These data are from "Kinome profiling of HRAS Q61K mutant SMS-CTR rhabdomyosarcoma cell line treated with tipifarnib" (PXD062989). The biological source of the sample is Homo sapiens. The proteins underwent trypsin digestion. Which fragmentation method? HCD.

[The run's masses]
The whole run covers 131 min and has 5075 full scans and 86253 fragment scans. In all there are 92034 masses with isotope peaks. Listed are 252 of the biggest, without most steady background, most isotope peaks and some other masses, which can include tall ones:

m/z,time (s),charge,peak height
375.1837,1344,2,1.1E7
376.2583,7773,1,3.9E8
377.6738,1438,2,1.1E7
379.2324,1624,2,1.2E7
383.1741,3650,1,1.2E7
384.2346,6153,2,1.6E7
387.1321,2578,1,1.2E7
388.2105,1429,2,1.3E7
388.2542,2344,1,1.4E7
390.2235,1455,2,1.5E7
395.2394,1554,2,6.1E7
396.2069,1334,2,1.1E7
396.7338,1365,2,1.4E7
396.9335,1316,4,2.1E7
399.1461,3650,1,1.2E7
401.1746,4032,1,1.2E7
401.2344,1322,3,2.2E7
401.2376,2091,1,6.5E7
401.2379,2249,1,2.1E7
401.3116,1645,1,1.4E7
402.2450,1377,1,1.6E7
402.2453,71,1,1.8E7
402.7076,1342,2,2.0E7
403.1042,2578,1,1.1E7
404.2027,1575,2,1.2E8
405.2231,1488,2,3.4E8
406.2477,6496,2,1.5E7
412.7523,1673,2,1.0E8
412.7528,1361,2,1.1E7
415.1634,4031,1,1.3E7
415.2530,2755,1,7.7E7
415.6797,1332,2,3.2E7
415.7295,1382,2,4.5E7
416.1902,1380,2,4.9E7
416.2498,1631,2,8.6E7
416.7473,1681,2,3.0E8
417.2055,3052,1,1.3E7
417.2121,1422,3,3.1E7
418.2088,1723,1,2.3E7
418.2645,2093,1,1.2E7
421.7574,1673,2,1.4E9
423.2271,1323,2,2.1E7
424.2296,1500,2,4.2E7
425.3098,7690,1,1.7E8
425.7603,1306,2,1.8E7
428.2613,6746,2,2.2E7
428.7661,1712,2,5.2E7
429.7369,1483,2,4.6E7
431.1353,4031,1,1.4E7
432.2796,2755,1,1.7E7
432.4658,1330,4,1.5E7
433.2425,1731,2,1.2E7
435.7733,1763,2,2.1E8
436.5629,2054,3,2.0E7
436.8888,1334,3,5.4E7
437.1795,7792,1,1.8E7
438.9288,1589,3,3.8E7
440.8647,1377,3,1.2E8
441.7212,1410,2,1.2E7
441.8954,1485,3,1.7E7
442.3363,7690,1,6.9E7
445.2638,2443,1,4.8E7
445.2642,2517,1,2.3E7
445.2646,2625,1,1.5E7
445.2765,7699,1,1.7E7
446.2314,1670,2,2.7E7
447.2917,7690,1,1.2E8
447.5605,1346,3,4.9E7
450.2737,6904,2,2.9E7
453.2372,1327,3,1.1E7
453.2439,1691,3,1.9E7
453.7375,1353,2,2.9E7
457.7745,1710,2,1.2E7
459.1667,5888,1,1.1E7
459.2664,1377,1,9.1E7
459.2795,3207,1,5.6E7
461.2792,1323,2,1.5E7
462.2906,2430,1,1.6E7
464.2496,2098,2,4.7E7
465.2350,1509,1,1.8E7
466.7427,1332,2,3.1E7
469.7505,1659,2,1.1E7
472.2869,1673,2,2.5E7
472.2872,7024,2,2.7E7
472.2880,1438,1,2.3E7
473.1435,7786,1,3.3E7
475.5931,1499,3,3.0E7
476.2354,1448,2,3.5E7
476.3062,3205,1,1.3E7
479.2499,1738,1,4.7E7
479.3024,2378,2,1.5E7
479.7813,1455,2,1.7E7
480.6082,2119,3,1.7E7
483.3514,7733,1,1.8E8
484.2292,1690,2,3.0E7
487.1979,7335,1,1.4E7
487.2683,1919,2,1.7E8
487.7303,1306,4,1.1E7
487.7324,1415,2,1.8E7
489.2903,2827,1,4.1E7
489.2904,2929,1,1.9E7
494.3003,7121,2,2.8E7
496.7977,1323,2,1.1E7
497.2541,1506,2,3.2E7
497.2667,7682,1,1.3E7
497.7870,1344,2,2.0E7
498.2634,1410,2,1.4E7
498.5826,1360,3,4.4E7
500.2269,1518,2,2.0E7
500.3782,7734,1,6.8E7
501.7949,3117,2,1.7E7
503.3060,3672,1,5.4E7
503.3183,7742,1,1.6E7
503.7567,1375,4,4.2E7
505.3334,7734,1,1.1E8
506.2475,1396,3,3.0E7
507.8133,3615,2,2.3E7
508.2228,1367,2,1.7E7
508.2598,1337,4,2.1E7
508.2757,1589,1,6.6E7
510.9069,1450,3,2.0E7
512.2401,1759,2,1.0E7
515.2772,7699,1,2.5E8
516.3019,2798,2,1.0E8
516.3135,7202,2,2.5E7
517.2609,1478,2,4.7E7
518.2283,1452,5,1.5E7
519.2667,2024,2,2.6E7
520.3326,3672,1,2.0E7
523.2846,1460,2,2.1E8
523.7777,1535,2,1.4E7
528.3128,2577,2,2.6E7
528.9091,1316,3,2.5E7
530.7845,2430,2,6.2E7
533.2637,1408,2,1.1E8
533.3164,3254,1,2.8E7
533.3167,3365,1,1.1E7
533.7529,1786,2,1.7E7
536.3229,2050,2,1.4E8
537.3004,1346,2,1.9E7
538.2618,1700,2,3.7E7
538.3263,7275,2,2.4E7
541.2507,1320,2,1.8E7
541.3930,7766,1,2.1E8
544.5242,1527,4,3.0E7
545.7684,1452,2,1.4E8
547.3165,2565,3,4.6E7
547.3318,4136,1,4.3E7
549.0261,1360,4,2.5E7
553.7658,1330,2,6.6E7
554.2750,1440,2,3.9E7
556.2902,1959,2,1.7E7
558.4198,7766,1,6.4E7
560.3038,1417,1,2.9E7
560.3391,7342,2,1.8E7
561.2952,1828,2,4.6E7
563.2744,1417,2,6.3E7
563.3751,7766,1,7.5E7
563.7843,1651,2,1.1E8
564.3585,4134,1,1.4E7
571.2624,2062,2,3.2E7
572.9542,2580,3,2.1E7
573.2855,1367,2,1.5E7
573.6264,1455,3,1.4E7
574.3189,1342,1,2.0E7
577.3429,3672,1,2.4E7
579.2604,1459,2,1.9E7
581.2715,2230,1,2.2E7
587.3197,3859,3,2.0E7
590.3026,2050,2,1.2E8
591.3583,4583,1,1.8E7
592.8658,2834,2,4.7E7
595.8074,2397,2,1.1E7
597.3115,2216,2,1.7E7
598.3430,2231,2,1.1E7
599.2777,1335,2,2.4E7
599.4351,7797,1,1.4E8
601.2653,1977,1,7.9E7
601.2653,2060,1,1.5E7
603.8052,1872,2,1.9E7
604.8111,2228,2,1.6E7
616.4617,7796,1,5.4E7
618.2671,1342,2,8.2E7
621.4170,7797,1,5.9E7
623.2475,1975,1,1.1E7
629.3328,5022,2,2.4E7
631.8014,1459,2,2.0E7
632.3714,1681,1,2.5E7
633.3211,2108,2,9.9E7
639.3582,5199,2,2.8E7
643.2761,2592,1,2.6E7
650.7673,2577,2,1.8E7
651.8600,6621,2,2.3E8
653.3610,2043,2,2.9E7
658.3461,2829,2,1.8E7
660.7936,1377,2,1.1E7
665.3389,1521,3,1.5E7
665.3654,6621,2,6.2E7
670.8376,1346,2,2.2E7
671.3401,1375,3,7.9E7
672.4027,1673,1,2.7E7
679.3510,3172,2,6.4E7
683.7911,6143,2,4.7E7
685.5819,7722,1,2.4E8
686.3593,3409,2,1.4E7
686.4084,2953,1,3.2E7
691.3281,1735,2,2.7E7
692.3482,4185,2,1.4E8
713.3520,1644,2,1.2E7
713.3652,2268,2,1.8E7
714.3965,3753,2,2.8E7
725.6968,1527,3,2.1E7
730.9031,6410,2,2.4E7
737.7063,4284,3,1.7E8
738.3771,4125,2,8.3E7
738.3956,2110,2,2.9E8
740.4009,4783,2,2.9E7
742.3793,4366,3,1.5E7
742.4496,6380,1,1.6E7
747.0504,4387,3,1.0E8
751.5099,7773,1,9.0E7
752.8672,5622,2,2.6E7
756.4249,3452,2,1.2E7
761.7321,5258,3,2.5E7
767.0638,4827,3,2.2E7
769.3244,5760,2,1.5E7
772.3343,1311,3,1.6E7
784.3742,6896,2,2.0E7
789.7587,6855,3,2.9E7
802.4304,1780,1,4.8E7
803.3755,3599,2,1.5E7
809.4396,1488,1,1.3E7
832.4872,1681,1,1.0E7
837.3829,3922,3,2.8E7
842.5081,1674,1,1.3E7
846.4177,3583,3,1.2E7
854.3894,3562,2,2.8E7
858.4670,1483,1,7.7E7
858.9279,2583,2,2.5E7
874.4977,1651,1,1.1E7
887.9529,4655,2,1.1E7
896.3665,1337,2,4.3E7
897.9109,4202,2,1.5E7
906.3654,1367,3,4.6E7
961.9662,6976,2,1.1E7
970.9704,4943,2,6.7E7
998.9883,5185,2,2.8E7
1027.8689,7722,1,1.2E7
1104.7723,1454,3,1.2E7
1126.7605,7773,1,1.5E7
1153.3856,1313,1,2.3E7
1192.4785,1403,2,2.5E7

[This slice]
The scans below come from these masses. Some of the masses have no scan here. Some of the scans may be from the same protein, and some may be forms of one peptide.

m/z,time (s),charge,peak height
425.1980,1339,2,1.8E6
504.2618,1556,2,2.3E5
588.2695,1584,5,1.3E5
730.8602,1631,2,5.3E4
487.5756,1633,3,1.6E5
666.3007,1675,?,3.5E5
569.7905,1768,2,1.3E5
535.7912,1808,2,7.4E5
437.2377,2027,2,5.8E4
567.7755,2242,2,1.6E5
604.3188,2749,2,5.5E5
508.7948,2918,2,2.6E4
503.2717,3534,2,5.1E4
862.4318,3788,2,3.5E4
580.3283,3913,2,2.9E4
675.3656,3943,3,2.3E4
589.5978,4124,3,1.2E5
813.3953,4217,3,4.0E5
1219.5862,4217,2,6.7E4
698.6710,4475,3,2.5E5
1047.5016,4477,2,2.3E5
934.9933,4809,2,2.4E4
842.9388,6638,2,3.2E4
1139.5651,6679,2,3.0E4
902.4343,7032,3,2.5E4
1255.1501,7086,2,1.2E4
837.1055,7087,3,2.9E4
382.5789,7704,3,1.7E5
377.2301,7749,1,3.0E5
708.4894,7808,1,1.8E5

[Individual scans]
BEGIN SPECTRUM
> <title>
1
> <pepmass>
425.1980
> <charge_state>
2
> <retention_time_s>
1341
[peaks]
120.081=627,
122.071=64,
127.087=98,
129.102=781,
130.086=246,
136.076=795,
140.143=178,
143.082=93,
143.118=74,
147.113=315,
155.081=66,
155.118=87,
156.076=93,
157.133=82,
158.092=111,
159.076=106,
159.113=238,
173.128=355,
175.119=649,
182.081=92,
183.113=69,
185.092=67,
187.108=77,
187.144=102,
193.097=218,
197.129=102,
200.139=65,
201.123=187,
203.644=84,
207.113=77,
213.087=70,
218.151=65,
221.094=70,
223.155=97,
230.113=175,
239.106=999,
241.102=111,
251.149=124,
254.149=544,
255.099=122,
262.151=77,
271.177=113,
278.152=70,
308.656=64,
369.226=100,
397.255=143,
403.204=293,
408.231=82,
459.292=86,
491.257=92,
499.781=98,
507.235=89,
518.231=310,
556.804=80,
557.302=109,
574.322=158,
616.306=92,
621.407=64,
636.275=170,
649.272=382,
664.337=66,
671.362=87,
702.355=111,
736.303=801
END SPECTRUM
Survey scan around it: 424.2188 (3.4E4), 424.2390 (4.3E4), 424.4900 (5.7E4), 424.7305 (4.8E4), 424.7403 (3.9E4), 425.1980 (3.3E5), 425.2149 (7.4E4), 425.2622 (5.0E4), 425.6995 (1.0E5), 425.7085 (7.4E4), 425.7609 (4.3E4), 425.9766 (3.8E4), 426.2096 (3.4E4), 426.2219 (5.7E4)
Assignment: LSMDNNR (confidence 0.98)
From: Keratin, type II cytoskeletal 1 (KRT1, P04264) (or a close relative), a common contaminant
Ions assigned: 736.303 -> y6 | 175.119 -> y1 | 649.272 -> y5 | 173.128 -> a2 | 518.231 -> y4 | 403.204 -> y3 | 201.123 -> b2 | 158.092 -> y1-17 | 183.113 -> b2-18

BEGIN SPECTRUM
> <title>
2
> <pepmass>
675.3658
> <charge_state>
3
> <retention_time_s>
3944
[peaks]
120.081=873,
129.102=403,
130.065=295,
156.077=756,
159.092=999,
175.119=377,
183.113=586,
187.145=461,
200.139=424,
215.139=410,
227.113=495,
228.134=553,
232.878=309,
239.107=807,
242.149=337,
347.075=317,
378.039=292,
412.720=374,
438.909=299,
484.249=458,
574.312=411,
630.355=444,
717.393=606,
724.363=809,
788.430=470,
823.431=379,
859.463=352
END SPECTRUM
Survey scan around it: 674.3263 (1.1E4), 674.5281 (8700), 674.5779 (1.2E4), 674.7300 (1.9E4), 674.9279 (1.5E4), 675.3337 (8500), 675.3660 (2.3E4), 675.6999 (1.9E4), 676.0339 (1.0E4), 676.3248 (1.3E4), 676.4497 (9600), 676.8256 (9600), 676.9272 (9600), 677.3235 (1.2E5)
Assignment: VPGNVDAAVQLTAASGTTPVR (confidence 0.90)
From: Sacsin (SACS, Q9NZJ4)
Ions assigned: 724.363 -> b8 | 717.393 -> y7 | 228.134 -> y4-17^2 | 788.430 -> y8 | 630.355 -> y6 | 823.431 -> b9 | 175.119 -> y1 | 859.463 -> y9 | 242.149 -> internal AAV

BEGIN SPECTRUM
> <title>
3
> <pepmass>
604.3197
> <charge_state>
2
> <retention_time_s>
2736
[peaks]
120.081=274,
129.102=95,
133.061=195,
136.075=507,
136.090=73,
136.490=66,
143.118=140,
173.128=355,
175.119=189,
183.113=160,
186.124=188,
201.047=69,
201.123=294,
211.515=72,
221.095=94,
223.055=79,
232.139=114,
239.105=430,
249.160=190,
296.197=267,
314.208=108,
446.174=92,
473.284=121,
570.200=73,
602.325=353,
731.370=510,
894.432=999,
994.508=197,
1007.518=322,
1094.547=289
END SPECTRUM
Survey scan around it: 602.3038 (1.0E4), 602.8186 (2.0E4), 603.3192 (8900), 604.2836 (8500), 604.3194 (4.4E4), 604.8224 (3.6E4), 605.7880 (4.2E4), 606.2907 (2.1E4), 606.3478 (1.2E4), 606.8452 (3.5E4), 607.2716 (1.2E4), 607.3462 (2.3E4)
Assignment: LSLYEEQLGR (confidence 0.99)
From: Spermine synthase (SMS, P52788)
Ions assigned: 894.432 -> y7 | 731.370 -> y6 | 136.075 -> imm Y | 173.128 -> a2 | 602.325 -> y5 | 1007.518 -> y8 | 201.123 -> b2 | 1094.547 -> y9 | 296.197 -> b3-18 | 175.119 -> y1 | 183.113 -> b2-18 | 473.284 -> y4 | 232.139 -> y2 | 314.208 -> b3

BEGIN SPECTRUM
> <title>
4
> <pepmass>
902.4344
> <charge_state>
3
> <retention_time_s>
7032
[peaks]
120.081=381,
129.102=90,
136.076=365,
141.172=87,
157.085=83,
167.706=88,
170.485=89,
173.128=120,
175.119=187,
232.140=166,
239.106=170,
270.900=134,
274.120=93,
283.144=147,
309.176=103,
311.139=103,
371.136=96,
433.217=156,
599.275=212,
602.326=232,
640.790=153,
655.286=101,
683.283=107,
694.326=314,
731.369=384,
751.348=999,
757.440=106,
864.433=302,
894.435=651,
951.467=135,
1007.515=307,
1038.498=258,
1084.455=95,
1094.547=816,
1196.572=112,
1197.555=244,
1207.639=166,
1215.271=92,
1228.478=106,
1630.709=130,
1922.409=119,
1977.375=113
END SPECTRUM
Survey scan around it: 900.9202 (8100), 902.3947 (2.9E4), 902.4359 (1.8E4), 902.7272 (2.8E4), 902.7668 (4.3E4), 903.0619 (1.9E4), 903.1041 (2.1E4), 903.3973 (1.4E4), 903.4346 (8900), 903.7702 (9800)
Against scan 3, this peptide measures about 1497.66 Da heavier. The peaks in common include scan 3's y1, y2, y5, y6, y7, y8 and y9.
Assignment: YFTQGNC[Carbamidomethyl]VNLTEALSLYEEQLGR (confidence 0.99)
From: Spermine synthase (SMS, P52788)
Ions assigned: 1094.547 -> y9 | 894.435 -> y7 | 731.369 -> y6 | 120.081 -> imm F | 136.076 -> imm Y | 1007.515 -> y8 | 602.326 -> y5 | 175.119 -> y1 | 1207.639 -> y10 | 232.140 -> y2 | 283.144 -> a2 | 311.139 -> b2 | 1084.455 -> b9
Another precursor seems to contribute: GGGGSFGYSYGGGSGGGFSASSLGGGFGGGSR, charge 3, m/z 902.39; its peaks: 433.217 -> y5 | 683.283 -> b8 | 694.326 -> y8 | 751.348 -> y9 | 864.433 -> y10 | 951.467 -> y11 | 1038.498 -> y12 | 1196.572 -> y14

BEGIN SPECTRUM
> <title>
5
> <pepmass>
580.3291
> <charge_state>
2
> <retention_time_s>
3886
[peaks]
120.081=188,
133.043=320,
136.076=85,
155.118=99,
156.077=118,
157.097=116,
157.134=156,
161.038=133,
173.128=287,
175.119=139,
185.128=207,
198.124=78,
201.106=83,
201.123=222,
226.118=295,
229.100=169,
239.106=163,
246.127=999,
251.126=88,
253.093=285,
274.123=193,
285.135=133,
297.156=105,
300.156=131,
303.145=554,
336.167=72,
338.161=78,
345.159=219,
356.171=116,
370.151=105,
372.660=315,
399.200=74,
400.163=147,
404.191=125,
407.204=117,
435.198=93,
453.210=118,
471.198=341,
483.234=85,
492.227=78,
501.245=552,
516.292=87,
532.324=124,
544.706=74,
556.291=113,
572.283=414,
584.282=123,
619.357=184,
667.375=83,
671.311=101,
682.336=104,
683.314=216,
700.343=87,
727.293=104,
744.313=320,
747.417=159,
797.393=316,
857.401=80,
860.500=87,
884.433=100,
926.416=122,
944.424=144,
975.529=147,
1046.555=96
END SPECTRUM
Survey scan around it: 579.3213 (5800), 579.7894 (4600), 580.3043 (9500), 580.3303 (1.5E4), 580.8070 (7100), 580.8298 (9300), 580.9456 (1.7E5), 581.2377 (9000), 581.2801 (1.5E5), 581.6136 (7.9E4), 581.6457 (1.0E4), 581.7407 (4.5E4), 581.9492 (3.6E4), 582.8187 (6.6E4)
Assignment: IADLQSPLFR (confidence 0.90)
From: Sacsin (SACS, Q9NZJ4)
Ions assigned: 185.128 -> b2 | 120.081 -> imm F | 619.357 -> y5 | 747.417 -> y6 | 157.134 -> a2 | 975.529 -> y8 | 175.119 -> y1 | 300.156 -> b3 | 532.324 -> y4 | 1046.555 -> y9 | 860.500 -> y7

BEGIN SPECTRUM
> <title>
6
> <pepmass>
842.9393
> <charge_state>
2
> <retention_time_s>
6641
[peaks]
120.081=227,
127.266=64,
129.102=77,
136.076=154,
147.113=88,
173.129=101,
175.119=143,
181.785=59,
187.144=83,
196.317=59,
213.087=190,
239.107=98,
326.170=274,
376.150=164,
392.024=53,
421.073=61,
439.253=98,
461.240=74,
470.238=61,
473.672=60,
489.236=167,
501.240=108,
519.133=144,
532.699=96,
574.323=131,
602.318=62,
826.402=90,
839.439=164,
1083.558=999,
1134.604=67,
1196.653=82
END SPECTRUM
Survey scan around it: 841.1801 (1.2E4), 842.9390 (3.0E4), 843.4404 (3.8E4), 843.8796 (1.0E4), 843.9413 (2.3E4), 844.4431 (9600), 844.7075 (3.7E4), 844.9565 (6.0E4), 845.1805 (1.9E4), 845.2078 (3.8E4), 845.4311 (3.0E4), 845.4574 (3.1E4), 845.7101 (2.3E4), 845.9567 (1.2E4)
Assignment: YPDLLPFPQIPNDR (confidence 0.90)
From: Sacsin (SACS, Q9NZJ4)
Ions assigned: 1083.558 -> y9 | 326.170 -> internal PDL | 120.081 -> imm F | 213.087 -> internal PD | 489.236 -> b4 | 839.439 -> y7 | 376.150 -> b3 | 136.076 -> imm Y | 175.119 -> y1 | 574.323 -> a5 | 501.240 -> y4 | 439.253 -> internal PDLL | 1196.653 -> y10 | 461.240 -> a4 | 602.318 -> b5 | 470.238 -> internal PFPQ

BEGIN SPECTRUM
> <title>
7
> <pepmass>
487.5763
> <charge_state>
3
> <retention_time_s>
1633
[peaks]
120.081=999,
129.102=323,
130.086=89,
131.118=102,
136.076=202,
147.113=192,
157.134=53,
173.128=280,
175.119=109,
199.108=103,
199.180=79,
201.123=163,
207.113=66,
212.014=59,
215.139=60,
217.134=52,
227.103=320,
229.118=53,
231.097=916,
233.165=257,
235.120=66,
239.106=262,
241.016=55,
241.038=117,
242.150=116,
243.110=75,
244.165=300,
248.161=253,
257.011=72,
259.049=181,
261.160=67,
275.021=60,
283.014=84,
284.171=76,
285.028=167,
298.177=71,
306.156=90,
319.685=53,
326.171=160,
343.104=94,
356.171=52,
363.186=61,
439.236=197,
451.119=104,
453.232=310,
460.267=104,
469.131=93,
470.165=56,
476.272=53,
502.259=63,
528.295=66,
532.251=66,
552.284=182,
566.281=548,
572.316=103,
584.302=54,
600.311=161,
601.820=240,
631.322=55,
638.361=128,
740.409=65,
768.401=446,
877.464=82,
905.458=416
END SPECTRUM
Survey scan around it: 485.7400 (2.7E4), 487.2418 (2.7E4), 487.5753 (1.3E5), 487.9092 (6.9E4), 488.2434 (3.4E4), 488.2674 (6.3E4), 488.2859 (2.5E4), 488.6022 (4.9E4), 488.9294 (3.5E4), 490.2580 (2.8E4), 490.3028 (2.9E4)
Assignment: RGESGLPAHPEVPD (confidence 0.90)
From: LIM domain kinase 1 (LIMK1, P53667)
Ions assigned: 231.097 -> y2 | 566.281 -> b11^2 | 768.401 -> b8 | 905.458 -> b9 | 453.232 -> b9^2 | 600.311 -> b6 | 326.171 -> internal PEV | 572.316 -> a6 | 306.156 -> internal PAH | 877.464 -> a9 | 532.251 -> internal PAHPE | 740.409 -> a8 | 631.322 -> internal PAHPEV

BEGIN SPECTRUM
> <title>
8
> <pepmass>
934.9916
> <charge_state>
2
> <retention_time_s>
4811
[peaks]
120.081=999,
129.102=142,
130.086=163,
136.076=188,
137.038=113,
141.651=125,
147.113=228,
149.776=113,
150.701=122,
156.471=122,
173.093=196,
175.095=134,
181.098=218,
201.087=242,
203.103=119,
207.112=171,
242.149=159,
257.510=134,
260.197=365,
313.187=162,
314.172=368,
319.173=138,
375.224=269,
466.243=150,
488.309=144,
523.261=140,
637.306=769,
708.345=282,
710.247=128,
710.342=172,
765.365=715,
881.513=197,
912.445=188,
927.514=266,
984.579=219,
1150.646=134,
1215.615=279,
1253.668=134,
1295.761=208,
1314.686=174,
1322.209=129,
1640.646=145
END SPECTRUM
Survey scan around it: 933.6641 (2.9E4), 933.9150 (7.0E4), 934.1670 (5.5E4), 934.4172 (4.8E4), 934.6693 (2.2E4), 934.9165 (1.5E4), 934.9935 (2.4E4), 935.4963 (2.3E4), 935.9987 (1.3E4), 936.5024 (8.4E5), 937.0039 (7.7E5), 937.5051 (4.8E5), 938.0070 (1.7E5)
Assignment: IEALQVGAC[Carbamidomethyl]PDQDVLLK (confidence 0.90)
From: Sacsin (SACS, Q9NZJ4)
Ions assigned: 314.172 -> b3 | 260.197 -> y2 | 1215.615 -> y11 | 927.514 -> y8 | 147.113 -> y1 | 1314.686 -> y12 | 130.086 -> y1-17 | 129.102 -> y1-18

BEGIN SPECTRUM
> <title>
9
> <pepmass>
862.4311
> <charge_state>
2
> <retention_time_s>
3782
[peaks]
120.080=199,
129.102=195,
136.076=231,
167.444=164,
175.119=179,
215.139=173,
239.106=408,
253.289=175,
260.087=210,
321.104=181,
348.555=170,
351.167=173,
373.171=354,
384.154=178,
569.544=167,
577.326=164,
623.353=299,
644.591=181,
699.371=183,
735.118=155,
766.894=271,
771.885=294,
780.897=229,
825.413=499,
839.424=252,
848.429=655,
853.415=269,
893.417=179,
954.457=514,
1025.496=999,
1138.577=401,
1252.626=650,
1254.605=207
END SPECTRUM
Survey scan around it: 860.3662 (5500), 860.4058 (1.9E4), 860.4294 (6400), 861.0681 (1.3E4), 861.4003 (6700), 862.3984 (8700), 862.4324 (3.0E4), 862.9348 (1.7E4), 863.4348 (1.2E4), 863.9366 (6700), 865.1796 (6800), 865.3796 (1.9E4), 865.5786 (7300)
Assignment: LSGDVNLAESDLAYTR (confidence 0.99)
From: Spermine synthase (SMS, P52788)
Ions assigned: 1025.496 -> y9 | 1252.626 -> y11 | 954.457 -> y8 | 825.413 -> y7 | 1138.577 -> y10 | 373.171 -> b4 | 623.353 -> y5 | 853.415 -> p-18^2 | 136.076 -> imm Y | 260.087 -> internal SGD | 699.371 -> b7 | 175.119 -> y1

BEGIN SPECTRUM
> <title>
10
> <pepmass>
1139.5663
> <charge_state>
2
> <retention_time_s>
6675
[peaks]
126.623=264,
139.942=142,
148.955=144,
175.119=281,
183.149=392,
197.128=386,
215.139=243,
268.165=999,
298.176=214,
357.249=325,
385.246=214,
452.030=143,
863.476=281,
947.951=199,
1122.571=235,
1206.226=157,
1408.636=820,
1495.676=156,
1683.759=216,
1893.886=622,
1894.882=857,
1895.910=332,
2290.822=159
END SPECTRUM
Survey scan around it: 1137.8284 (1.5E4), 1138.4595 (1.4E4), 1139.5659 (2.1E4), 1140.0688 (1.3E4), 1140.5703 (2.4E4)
Assignment: LTAVPISTSPEEDSTWEFLR (confidence 0.90)
From: Spermine synthase (SMS, P52788)
Ions assigned: 268.165 -> b3-18 | 1894.882 -> y16 isotope | 1408.636 -> y11 | 1893.886 -> y16 | 197.128 -> b2-18 | 357.249 -> a4 | 175.119 -> y1 | 215.139 -> b2 | 1683.759 -> y14 | 298.176 -> internal PIS | 385.246 -> b4 | 1495.676 -> y12

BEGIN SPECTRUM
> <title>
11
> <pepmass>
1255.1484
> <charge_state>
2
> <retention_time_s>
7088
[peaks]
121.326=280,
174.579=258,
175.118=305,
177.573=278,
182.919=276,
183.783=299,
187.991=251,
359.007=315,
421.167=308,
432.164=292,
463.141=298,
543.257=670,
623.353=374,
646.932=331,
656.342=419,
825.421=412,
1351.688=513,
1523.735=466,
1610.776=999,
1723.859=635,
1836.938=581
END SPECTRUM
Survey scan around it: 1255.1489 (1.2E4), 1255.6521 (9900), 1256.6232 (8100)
Against scan 9, the neutral mass is about 785.43 Da heavier. Shared peaks include scan 9's y1, y5 and y7.
Assignment: QFGNILILSGDVNLAESDLAYTR (confidence 0.90)
From: Spermine synthase (SMS, P52788)
Ions assigned: 1610.776 -> y15 | 543.257 -> b5-17 | 1723.859 -> y16 | 1836.938 -> y17 | 1351.688 -> y12 | 1523.735 -> y14 | 656.342 -> b6-17 | 825.421 -> y7 | 623.353 -> y5 | 175.118 -> y1

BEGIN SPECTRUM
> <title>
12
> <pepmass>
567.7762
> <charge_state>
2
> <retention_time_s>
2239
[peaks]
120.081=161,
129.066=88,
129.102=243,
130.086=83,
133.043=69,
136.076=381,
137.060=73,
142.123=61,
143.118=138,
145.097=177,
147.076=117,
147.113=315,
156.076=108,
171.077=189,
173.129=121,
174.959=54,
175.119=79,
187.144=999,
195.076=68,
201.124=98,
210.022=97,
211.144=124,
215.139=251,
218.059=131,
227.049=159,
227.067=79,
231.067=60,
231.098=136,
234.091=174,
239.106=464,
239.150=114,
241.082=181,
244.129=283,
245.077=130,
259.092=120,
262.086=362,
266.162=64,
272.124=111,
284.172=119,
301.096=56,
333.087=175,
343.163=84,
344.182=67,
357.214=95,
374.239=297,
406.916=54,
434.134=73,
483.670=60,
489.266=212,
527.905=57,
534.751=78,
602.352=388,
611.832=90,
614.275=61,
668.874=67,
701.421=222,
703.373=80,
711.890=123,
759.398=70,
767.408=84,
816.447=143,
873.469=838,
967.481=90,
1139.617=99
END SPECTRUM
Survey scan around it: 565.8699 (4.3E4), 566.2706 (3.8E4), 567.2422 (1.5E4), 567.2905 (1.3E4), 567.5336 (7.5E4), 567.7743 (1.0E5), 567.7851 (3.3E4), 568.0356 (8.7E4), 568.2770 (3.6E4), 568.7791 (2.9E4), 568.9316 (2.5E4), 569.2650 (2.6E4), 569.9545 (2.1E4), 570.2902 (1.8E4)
Assignment: TC[Carbamidomethyl]GDVLDNLK (confidence 0.99)
From: Spermine synthase (SMS, P52788)
Ions assigned: 873.469 -> y8 | 602.352 -> y5 | 262.086 -> b2 | 147.113 -> y1 | 374.239 -> y3 | 129.102 -> y1-18 | 701.421 -> y6 | 489.266 -> y4 | 333.087 -> internal C[Carbamidomethyl]GD | 234.091 -> a2 | 816.447 -> y7 | 272.124 -> internal GDV | 357.214 -> y3-17 | 343.163 -> internal LDN | 130.086 -> y1-17 | 434.134 -> b4 | 133.043 -> imm C(cam) | 301.096 -> b3-18

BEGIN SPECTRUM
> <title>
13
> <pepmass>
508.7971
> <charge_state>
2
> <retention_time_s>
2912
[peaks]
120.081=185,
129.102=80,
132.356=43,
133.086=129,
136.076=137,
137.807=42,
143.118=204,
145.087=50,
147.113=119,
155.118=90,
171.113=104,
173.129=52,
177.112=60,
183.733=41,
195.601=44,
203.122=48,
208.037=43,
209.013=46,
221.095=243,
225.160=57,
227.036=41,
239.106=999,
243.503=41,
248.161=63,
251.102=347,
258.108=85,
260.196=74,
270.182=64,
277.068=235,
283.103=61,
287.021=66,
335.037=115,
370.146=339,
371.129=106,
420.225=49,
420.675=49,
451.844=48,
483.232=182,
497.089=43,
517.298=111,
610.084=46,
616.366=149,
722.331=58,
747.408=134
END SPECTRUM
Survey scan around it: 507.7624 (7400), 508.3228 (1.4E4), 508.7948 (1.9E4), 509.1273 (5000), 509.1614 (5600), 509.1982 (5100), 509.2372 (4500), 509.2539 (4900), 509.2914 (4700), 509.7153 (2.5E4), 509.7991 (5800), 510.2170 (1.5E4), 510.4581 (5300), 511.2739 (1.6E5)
Assignment: GLVMVAGELK (confidence 0.99)
From: LIM domain kinase 1 (LIMK1, P53667)
Ions assigned: 143.118 -> a2 | 616.366 -> y6 | 747.408 -> y7 | 147.113 -> y1 | 517.298 -> y5 | 171.113 -> b2 | 129.102 -> y1-18 | 260.196 -> y2 | 270.182 -> b3

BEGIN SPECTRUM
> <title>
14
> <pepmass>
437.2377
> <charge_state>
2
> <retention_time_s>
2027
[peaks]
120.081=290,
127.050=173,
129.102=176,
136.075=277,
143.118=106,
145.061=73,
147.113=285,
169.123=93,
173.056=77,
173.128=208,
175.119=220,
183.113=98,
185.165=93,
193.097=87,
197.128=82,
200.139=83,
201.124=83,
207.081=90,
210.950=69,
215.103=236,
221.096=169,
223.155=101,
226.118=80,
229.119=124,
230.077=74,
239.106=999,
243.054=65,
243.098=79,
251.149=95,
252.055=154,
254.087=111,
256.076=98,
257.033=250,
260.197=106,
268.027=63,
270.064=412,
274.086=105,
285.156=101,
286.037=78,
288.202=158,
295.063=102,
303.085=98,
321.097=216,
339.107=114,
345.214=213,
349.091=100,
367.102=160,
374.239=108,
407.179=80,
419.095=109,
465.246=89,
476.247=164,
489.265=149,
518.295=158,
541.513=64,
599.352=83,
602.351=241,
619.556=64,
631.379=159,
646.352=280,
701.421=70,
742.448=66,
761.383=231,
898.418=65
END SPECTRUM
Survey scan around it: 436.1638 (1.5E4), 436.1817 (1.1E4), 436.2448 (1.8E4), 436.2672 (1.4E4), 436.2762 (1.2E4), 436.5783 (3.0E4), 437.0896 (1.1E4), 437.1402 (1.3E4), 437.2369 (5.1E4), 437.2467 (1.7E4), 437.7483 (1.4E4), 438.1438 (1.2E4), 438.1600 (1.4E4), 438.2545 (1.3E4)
Relative to scan 12, this peptide measures about 261.08 Da lighter. Shared peaks include that scan's y1, y3, y4, y5 and y6. Shifted by that mass: that scan's b4 to 173.056 (b2 here).
Assignment: GDVLDNLK (confidence 0.90)
From: Spermine synthase (SMS, P52788)
Ions assigned: 147.113 -> y1 | 602.351 -> y5 | 129.102 -> y1-18 | 489.265 -> y4 | 374.239 -> y3 | 260.197 -> y2 | 173.056 -> b2 | 145.061 -> a2 | 701.421 -> y6

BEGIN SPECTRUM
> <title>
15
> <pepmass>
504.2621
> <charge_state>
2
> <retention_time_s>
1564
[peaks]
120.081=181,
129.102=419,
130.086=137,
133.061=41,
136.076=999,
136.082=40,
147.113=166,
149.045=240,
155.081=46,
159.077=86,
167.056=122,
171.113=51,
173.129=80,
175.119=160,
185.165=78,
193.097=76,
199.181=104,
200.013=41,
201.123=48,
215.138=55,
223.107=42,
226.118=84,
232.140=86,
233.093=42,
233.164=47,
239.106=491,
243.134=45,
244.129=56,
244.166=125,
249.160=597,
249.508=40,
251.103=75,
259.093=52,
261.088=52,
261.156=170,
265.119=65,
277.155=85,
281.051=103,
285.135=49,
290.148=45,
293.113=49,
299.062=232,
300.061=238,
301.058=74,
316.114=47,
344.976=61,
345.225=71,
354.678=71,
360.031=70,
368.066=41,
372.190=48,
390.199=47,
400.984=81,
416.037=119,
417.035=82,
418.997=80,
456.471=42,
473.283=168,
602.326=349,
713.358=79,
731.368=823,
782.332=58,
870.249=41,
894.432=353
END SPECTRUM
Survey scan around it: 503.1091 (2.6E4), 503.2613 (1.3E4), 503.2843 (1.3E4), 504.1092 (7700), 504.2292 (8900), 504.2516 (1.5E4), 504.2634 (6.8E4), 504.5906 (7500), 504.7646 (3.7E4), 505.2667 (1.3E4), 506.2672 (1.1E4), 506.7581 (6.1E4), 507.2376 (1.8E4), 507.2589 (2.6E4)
Compared with scan 3, this peptide measures about 200.12 Da lighter. Recurring here: scan 3's y1, y2, y4, y5, y6 and y7.
Assignment: LYEEQLGR (confidence 0.99)
From: Spermine synthase (SMS, P52788)
Ions assigned: 136.076 -> imm Y | 731.368 -> y6 | 249.160 -> a2 | 894.432 -> y7 | 602.326 -> y5 | 473.283 -> y4 | 175.119 -> y1 | 232.140 -> y2 | 277.155 -> b2 | 713.358 -> y6-18 | 345.225 -> y3 | 265.119 -> internal YE-28 | 259.093 -> internal EE | 171.113 -> internal LG | 293.113 -> internal YE

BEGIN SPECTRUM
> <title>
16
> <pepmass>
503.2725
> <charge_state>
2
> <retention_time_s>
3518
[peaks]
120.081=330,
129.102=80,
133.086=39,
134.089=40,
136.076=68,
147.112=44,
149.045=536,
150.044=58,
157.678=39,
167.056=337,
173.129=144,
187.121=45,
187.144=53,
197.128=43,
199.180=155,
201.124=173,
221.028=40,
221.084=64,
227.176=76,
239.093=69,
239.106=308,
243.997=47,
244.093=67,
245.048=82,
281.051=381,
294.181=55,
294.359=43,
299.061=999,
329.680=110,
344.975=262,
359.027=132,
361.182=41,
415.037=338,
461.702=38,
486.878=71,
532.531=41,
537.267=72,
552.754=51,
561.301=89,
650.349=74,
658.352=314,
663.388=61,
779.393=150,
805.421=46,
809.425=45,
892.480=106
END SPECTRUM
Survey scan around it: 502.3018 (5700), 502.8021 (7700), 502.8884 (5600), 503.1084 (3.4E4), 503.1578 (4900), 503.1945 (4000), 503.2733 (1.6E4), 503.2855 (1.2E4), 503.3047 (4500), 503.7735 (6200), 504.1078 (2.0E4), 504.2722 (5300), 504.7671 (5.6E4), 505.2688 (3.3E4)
Assignment: SLFPSLEGR (confidence 0.95)
From: Sacsin (SACS, Q9NZJ4)
Ions assigned: 120.081 -> imm F | 658.352 -> y6 | 201.124 -> b2 | 173.129 -> a2 | 329.680 -> y6^2 | 561.301 -> y5 | 805.421 -> y7 | 361.182 -> y3

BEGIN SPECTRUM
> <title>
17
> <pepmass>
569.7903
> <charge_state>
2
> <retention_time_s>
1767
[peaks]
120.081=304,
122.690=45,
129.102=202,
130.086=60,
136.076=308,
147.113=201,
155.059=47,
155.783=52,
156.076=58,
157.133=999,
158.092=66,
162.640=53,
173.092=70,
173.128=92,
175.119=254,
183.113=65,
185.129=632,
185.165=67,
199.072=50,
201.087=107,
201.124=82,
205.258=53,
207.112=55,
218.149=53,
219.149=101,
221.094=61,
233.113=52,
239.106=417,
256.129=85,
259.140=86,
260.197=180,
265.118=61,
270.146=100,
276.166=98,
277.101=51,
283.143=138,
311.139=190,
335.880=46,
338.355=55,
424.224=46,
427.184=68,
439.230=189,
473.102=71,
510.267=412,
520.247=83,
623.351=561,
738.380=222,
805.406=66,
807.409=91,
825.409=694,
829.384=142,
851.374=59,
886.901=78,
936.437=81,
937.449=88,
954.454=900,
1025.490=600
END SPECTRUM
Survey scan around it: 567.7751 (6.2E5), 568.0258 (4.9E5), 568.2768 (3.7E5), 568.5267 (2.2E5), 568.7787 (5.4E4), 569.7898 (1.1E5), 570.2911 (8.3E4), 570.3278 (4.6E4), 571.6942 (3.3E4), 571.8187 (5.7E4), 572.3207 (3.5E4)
Relative to scan 9, this peptide measures about 585.28 Da lighter. Recurring here: scan 9's y1, y5, y7, y8 and y9.
Assignment: LAESDLAYTR (confidence 0.99)
From: Spermine synthase (SMS, P52788)
Ions assigned: 157.133 -> a2 | 954.454 -> y8 | 825.409 -> y7 | 185.129 -> b2 | 1025.490 -> y9 | 623.351 -> y5 | 510.267 -> y4 | 136.076 -> imm Y | 175.119 -> y1 | 738.380 -> y6 | 439.230 -> y3 | 201.087 -> internal AE | 276.166 -> y2 | 259.140 -> y2-17 | 936.437 -> y8-18 | 173.092 -> internal AE-28 | 158.092 -> y1-17 | 265.118 -> internal YT

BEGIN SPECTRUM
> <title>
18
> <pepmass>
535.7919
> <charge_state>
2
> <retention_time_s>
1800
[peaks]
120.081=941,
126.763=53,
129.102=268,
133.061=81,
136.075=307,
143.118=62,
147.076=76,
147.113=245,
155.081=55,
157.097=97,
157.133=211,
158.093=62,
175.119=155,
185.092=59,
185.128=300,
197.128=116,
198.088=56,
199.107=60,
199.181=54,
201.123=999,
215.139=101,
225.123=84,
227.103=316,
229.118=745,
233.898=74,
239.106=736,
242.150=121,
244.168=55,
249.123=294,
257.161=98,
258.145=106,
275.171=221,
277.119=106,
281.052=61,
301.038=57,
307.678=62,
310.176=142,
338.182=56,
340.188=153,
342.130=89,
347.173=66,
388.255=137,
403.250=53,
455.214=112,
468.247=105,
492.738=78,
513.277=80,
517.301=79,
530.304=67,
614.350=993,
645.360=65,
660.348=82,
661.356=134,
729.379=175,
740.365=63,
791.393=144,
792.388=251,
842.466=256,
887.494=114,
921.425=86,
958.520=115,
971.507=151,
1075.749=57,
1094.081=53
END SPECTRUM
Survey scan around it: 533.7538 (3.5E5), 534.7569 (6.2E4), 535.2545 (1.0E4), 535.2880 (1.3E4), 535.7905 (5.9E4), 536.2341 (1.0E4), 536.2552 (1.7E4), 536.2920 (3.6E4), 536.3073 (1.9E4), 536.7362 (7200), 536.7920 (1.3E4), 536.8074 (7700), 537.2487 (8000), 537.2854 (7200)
Assignment: VELDPEIQK (confidence 0.50) / VEIDPEIQK (confidence 0.50)
The I/L forms fit the peaks equally well.
From: Keratin, type II cytoskeletal 1 (KRT1, P04264) (or a close relative), a common contaminant
Ions assigned (top candidate): 201.123 -> a2 | 614.350 -> y5 | 229.118 -> b2 | 129.102 -> y1-18 | 842.466 -> y7 | 147.113 -> y1 | 275.171 -> y2 | 729.379 -> y6 | 340.188 -> internal PEI | 971.507 -> y8 | 388.255 -> y3 | 455.214 -> internal ELDP | 258.145 -> y2-17 | 468.247 -> internal PEIQ | 257.161 -> y2-18 | 342.130 -> internal DPE | 517.301 -> y4 | 307.678 -> y5^2

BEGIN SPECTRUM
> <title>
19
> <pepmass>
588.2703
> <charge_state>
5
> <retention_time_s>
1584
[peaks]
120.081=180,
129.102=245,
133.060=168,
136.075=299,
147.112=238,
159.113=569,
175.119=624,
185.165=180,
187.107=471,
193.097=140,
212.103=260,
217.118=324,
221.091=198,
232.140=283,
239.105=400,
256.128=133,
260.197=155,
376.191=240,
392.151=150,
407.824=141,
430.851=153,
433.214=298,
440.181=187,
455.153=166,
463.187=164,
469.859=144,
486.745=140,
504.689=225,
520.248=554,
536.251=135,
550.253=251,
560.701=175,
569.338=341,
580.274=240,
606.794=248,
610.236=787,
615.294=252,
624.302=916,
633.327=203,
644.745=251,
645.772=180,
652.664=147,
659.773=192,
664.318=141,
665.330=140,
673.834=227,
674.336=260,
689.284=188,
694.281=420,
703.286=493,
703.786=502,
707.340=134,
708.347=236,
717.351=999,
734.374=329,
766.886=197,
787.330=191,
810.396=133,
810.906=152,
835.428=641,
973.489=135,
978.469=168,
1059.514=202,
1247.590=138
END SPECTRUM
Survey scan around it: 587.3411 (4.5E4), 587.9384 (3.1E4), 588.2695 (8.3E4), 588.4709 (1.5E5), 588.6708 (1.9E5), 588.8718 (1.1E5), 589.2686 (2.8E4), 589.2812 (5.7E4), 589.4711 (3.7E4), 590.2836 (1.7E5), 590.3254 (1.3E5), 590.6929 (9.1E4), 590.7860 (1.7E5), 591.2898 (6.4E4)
Assignment: ESRMSGEC[Carbamidomethyl]APNVSVSVSTSHTTISGGGSR (confidence 0.90)
From: Keratin, type II cytoskeletal 1 (KRT1, P04264) (or a close relative), a common contaminant
Ions assigned: 717.351 -> y15^2 | 624.302 -> y13^2 | 610.236 -> b11^2 | 835.428 -> y9 | 175.119 -> y1 | 159.113 -> internal VS-28 | 520.248 -> y6 | 703.786 -> b13^2 isotope | 703.286 -> b13^2 | 187.107 -> internal VS | 694.281 -> b13-18^2 | 734.374 -> y8 | 433.214 -> y5 | 674.336 -> y14^2 isotope | 212.103 -> internal PN | 615.294 -> y13-18^2 | 376.191 -> y4 | 708.347 -> y15-18^2 | 673.834 -> y14^2 | 504.689 -> b9^2 | 633.327 -> y7 | 1059.514 -> y11 | 766.886 -> y16^2 | 659.773 -> b12^2 | 787.330 -> b15-18^2 | 665.330 -> y14-17^2 | 486.745 -> y10^2 | 1247.590 -> y13 | 810.396 -> y17^2

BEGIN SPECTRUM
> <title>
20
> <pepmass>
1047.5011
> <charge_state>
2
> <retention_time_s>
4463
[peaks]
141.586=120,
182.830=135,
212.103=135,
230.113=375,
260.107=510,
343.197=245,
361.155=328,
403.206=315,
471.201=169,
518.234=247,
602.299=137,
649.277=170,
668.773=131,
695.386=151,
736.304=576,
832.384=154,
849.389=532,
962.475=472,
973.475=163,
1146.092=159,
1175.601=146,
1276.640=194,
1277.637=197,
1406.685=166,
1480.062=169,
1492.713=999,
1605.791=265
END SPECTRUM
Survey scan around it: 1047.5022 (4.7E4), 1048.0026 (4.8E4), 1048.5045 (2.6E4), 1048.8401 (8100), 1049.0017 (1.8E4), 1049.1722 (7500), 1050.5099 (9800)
Compared with scan 1, this peptide measures about 1244.61 Da heavier. The peaks in common include that scan's y3, y4, y5 and y6.
Assignment: MQTQISETNVILSMDNNR (confidence 0.99)
From: Keratin, type II cytoskeletal 1 (KRT1, P04264) (or a close relative), a common contaminant
Ions assigned: 1492.713 -> y13 | 736.304 -> y6 | 849.389 -> y7 | 260.107 -> b2 | 962.475 -> y8 | 230.113 -> internal QT | 361.155 -> b3 | 403.206 -> y3 | 1605.791 -> y14 | 518.234 -> y4 | 343.197 -> internal TQI | 1277.637 -> y11 isotope | 1276.640 -> y11 | 649.277 -> y5 | 471.201 -> b4-18 | 973.475 -> y17-17^2 | 1175.601 -> y10 | 602.299 -> b5 | 212.103 -> internal QT-18

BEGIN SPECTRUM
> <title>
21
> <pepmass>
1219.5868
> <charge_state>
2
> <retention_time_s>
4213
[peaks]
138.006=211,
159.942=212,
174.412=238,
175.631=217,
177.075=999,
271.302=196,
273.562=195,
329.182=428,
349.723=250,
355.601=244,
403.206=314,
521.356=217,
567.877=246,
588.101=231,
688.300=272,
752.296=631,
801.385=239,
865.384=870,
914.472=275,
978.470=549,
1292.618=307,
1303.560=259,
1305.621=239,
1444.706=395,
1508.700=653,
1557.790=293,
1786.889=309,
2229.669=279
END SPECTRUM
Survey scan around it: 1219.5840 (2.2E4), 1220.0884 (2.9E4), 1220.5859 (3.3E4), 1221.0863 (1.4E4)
Assignment: LSQMQTQISETNVILSM[Oxidation]DNNR (confidence 0.90)
From: Keratin, type II cytoskeletal 1 (KRT1, P04264) (or a close relative), a common contaminant
Ions assigned: 865.384 -> y7 | 1508.700 -> y13 | 752.296 -> y6 | 978.470 -> y8 | 329.182 -> b3 | 1444.706 -> y13-64 | 403.206 -> y3 | 1786.889 -> y16-64 | 1292.618 -> y11 | 1557.790 -> y14-64 | 914.472 -> y8-64 | 688.300 -> y6-64 | 801.385 -> y7-64

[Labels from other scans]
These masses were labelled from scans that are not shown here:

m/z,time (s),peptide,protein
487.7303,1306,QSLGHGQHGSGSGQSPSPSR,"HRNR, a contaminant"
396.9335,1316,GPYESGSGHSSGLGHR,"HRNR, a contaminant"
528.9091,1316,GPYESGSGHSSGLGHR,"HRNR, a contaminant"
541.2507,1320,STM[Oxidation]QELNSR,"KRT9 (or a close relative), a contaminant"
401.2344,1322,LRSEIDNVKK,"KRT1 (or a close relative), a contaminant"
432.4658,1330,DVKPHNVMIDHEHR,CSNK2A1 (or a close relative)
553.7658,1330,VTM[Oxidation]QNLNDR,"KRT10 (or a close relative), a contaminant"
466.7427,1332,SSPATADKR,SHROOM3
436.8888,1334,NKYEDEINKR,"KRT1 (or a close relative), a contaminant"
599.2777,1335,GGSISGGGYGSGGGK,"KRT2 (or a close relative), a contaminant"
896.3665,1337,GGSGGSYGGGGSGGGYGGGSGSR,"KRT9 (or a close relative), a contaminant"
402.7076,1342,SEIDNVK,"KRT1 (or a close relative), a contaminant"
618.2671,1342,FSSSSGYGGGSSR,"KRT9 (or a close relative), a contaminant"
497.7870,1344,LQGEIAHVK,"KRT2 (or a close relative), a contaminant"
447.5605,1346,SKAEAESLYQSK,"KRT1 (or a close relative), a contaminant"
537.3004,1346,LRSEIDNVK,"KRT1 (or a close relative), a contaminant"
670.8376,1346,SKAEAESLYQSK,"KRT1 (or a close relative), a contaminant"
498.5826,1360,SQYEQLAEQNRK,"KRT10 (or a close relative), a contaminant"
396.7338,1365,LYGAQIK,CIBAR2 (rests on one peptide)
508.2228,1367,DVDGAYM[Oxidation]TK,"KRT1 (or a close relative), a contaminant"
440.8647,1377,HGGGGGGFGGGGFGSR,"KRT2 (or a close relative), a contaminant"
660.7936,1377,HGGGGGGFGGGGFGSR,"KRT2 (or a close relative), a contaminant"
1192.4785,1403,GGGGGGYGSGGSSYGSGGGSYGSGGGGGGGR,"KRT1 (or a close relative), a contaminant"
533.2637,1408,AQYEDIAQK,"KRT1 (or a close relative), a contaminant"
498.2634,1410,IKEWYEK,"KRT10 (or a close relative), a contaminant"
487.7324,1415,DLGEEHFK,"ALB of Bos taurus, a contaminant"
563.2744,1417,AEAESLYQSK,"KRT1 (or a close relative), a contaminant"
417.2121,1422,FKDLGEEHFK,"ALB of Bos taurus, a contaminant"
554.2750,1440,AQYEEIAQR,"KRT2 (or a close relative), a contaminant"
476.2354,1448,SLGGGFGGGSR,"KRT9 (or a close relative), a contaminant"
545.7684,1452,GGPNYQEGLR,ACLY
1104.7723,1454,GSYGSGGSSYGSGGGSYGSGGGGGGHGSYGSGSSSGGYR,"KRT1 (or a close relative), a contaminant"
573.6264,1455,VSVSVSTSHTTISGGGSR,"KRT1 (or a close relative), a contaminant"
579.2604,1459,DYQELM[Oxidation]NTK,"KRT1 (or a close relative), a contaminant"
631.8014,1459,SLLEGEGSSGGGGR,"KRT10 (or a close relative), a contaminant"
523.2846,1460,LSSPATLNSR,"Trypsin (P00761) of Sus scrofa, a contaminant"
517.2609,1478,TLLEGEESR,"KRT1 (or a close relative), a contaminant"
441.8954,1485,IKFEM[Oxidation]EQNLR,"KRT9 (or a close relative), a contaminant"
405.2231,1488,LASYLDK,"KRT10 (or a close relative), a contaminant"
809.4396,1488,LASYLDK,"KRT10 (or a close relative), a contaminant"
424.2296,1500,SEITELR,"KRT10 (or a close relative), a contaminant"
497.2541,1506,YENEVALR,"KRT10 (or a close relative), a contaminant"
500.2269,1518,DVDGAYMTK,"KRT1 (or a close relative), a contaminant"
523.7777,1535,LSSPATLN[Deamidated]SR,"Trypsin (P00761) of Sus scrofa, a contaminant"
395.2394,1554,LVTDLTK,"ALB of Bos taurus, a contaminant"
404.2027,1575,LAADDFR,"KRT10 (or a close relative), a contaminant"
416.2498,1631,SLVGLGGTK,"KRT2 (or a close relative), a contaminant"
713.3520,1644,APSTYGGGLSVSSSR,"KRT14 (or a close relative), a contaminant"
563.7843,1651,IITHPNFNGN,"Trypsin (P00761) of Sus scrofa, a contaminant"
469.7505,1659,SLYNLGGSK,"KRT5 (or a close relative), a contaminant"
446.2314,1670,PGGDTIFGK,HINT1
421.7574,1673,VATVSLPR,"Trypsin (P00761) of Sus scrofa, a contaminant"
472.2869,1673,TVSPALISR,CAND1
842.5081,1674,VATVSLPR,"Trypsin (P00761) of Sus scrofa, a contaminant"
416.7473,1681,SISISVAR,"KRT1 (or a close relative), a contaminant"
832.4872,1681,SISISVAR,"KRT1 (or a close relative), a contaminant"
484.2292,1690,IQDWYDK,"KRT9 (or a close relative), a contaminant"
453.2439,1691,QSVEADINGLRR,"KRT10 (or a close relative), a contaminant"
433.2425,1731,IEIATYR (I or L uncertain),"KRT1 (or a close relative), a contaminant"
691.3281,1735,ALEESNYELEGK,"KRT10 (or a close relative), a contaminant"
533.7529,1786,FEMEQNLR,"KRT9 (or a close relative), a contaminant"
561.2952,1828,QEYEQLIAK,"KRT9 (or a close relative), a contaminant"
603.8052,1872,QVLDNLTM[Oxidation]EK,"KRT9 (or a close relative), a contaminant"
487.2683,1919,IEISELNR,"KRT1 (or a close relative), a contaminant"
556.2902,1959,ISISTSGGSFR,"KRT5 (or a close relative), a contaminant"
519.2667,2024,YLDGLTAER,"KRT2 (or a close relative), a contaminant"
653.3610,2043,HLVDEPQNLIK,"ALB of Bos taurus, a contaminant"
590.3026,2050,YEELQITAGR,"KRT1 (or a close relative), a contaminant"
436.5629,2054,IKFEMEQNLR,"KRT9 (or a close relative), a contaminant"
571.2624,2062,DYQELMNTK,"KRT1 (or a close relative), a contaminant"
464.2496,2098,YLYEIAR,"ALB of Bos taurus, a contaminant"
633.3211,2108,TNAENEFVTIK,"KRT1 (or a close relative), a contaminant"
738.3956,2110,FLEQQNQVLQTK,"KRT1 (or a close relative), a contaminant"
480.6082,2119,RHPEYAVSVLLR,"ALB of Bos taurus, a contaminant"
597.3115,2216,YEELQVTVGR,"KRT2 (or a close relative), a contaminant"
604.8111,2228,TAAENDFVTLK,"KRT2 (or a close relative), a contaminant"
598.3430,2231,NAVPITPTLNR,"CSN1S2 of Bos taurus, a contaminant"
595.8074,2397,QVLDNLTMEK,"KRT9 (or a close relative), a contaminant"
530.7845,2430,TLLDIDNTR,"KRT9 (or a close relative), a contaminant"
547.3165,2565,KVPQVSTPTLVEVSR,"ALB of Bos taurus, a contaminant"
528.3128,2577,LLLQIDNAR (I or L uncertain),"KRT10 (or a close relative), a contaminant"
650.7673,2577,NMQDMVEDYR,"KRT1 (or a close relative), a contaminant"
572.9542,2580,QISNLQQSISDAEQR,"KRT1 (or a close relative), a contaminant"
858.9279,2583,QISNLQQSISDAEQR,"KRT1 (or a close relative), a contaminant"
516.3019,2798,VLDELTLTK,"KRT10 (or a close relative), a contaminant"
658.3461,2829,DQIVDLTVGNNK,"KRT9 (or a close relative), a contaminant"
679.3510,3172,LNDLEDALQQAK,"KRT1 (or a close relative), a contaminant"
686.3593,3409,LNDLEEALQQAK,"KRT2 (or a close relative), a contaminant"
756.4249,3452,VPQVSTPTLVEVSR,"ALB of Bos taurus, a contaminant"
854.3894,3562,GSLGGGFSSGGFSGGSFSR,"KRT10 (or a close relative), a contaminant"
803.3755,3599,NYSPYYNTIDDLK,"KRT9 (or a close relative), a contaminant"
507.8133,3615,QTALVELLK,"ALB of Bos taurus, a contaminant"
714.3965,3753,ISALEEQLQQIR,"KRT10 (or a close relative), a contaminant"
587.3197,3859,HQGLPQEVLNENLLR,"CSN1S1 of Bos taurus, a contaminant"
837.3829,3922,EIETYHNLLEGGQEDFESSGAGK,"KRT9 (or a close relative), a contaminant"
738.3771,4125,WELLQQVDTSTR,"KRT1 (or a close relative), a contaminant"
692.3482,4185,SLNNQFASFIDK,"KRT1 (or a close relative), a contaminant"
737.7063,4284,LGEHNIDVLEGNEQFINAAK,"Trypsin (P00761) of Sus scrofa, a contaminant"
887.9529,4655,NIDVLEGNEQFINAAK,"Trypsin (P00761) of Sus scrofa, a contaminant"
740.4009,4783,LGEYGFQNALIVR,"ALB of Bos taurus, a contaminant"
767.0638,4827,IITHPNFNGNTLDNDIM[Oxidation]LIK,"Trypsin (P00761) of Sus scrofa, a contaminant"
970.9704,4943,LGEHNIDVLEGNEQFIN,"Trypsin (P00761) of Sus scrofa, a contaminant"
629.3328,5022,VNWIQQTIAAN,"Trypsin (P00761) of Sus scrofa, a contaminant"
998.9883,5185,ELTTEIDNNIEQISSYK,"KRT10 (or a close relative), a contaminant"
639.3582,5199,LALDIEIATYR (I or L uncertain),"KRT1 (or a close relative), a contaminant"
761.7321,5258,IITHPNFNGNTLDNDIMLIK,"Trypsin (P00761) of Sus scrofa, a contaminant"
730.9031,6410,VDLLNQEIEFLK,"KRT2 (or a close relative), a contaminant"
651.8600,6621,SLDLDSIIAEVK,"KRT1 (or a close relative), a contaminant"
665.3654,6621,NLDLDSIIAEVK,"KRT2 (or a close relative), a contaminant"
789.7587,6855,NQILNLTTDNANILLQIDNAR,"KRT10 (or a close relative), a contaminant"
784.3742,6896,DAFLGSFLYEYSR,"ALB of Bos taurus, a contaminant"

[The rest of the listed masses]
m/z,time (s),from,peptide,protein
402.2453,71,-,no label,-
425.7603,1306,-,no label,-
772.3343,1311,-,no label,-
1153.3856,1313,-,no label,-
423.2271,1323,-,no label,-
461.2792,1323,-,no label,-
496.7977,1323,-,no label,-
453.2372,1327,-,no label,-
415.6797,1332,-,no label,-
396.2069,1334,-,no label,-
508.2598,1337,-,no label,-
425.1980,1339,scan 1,LSMDNNR,"KRT1 (or a close relative), a contaminant"
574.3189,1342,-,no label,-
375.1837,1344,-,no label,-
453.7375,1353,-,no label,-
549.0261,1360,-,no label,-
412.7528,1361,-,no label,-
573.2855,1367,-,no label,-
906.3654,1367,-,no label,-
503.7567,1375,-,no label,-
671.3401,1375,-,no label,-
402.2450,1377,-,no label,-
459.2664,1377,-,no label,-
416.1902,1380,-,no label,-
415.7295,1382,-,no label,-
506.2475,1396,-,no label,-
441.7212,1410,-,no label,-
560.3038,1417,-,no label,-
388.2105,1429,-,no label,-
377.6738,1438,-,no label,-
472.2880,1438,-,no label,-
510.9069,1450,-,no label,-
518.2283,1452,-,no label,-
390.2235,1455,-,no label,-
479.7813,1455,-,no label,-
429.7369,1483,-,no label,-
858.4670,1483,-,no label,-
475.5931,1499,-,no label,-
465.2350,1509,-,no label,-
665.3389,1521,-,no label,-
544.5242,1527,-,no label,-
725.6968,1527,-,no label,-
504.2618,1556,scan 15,LYEEQLGR,SMS
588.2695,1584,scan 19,ESRMSGEC[Carbamidomethyl]APNVSVSVSTSHTTISGGGSR,"KRT1 (or a close relative), a contaminant"
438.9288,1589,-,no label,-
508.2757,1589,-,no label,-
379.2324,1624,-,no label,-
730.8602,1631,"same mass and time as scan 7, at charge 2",RGESGLPAHPEVPD,LIMK1
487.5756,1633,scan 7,RGESGLPAHPEVPD,LIMK1
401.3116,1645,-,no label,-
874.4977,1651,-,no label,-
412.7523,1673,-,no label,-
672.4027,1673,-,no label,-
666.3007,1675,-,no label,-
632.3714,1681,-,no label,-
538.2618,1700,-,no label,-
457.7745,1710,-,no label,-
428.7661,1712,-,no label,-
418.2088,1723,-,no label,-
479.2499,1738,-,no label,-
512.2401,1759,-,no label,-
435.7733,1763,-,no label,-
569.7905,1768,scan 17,LAESDLAYTR,SMS
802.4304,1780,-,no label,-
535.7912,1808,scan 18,VELDPEIQK (I or L uncertain),"KRT1 (or a close relative), a contaminant"
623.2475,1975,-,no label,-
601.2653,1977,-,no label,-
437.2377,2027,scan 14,GDVLDNLK,SMS
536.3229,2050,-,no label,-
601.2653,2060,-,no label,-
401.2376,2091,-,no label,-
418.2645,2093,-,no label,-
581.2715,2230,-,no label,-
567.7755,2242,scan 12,TC[Carbamidomethyl]GDVLDNLK,SMS
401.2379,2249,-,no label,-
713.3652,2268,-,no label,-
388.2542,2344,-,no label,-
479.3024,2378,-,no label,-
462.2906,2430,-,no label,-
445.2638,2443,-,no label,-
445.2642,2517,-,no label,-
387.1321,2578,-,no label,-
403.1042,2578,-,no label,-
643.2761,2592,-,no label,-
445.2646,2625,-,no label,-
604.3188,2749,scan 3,LSLYEEQLGR,SMS
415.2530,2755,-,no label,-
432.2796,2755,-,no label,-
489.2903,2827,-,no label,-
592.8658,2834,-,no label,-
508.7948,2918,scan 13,GLVMVAGELK,LIMK1
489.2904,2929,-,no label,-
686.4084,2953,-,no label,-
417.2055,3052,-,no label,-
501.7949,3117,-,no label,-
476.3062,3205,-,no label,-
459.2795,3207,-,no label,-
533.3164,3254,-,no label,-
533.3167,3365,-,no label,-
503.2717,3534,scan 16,SLFPSLEGR,SACS
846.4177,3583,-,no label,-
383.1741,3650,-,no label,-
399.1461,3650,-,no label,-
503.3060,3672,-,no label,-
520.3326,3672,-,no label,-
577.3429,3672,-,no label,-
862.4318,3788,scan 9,LSGDVNLAESDLAYTR,SMS
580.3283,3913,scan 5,IADLQSPLFR,SACS
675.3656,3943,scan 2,VPGNVDAAVQLTAASGTTPVR,SACS
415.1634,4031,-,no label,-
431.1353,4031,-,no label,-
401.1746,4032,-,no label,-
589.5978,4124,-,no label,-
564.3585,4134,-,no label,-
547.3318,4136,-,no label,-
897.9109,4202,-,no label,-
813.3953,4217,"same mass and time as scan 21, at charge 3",LSQMQTQISETNVILSM[Oxidation]DNNR,"KRT1 (or a close relative), a contaminant"
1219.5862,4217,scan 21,LSQMQTQISETNVILSM[Oxidation]DNNR,"KRT1 (or a close relative), a contaminant"
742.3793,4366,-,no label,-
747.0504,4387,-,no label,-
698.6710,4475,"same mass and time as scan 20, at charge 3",MQTQISETNVILSMDNNR,"KRT1 (or a close relative), a contaminant"
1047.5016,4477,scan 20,MQTQISETNVILSMDNNR,"KRT1 (or a close relative), a contaminant"
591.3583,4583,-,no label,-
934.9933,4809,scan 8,IEALQVGAC[Carbamidomethyl]PDQDVLLK,SACS
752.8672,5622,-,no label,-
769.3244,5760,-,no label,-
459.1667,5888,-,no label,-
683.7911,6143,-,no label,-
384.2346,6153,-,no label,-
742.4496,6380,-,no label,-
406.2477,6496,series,"probably an ethoxylated polymer, in a series 44.026 Da apart in neutral mass",-
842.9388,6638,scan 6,YPDLLPFPQIPNDR,SACS
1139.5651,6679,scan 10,LTAVPISTSPEEDSTWEFLR,SMS
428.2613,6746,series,"probably an ethoxylated polymer, in a series 44.026 Da apart in neutral mass",-
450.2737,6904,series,"probably an ethoxylated polymer, in a series 44.026 Da apart in neutral mass",-
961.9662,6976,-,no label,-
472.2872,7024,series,"probably an ethoxylated polymer, in a series 44.026 Da apart in neutral mass",-
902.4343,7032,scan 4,YFTQGNC[Carbamidomethyl]VNLTEALSLYEEQLGR,SMS
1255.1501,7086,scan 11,QFGNILILSGDVNLAESDLAYTR,SMS
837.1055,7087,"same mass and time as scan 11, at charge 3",QFGNILILSGDVNLAESDLAYTR,SMS
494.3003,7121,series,"probably an ethoxylated polymer, in a series 44.026 Da apart in neutral mass",-
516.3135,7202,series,"probably an ethoxylated polymer, in a series 44.026 Da apart in neutral mass",-
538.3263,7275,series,"probably an ethoxylated polymer, in a series 44.026 Da apart in neutral mass",-
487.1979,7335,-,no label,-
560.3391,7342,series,"probably an ethoxylated polymer, in a series 44.026 Da apart in neutral mass",-
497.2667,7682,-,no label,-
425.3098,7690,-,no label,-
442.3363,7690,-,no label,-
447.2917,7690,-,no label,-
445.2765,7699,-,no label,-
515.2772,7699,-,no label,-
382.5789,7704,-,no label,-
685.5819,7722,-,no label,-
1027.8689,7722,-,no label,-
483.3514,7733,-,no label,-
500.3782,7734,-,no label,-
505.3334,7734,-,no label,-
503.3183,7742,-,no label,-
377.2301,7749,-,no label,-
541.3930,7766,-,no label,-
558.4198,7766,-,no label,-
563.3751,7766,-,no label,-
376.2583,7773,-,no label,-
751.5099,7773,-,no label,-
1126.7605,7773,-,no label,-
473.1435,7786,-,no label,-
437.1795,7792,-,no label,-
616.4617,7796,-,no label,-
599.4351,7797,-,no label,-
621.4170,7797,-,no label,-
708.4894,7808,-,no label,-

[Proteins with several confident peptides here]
- Scans 1, 18, 19, 20 and 21: 5 peptides of Keratin, type II cytoskeletal 1 (KRT1, P04264), a common contaminant. These scans cover residues 167-175, 323-343 and 490-518 of its 644 residues. 2 of the peptides could also come from a close relative.
- Scans 2, 5, 6, 8 and 16: 5 peptides of Sacsin (SACS, Q9NZJ4). These scans cover residues 604-624, 699-707, 1110-1126, 1774-1783 and 4538-4551 of its 4579 residues.
- Scans 3, 4, 9, 10, 11, 12, 14, 15 and 17: 9 peptides of Spermine synthase (SMS, P52788). These scans cover residues 157-179, 236-245, 277-296 and 312-334 of its 366 residues.
- Scans 7 and 13: 2 peptides of LIM domain kinase 1 (LIMK1, P53667). These scans cover residues 94-103 and 634-647 of its 647 residues.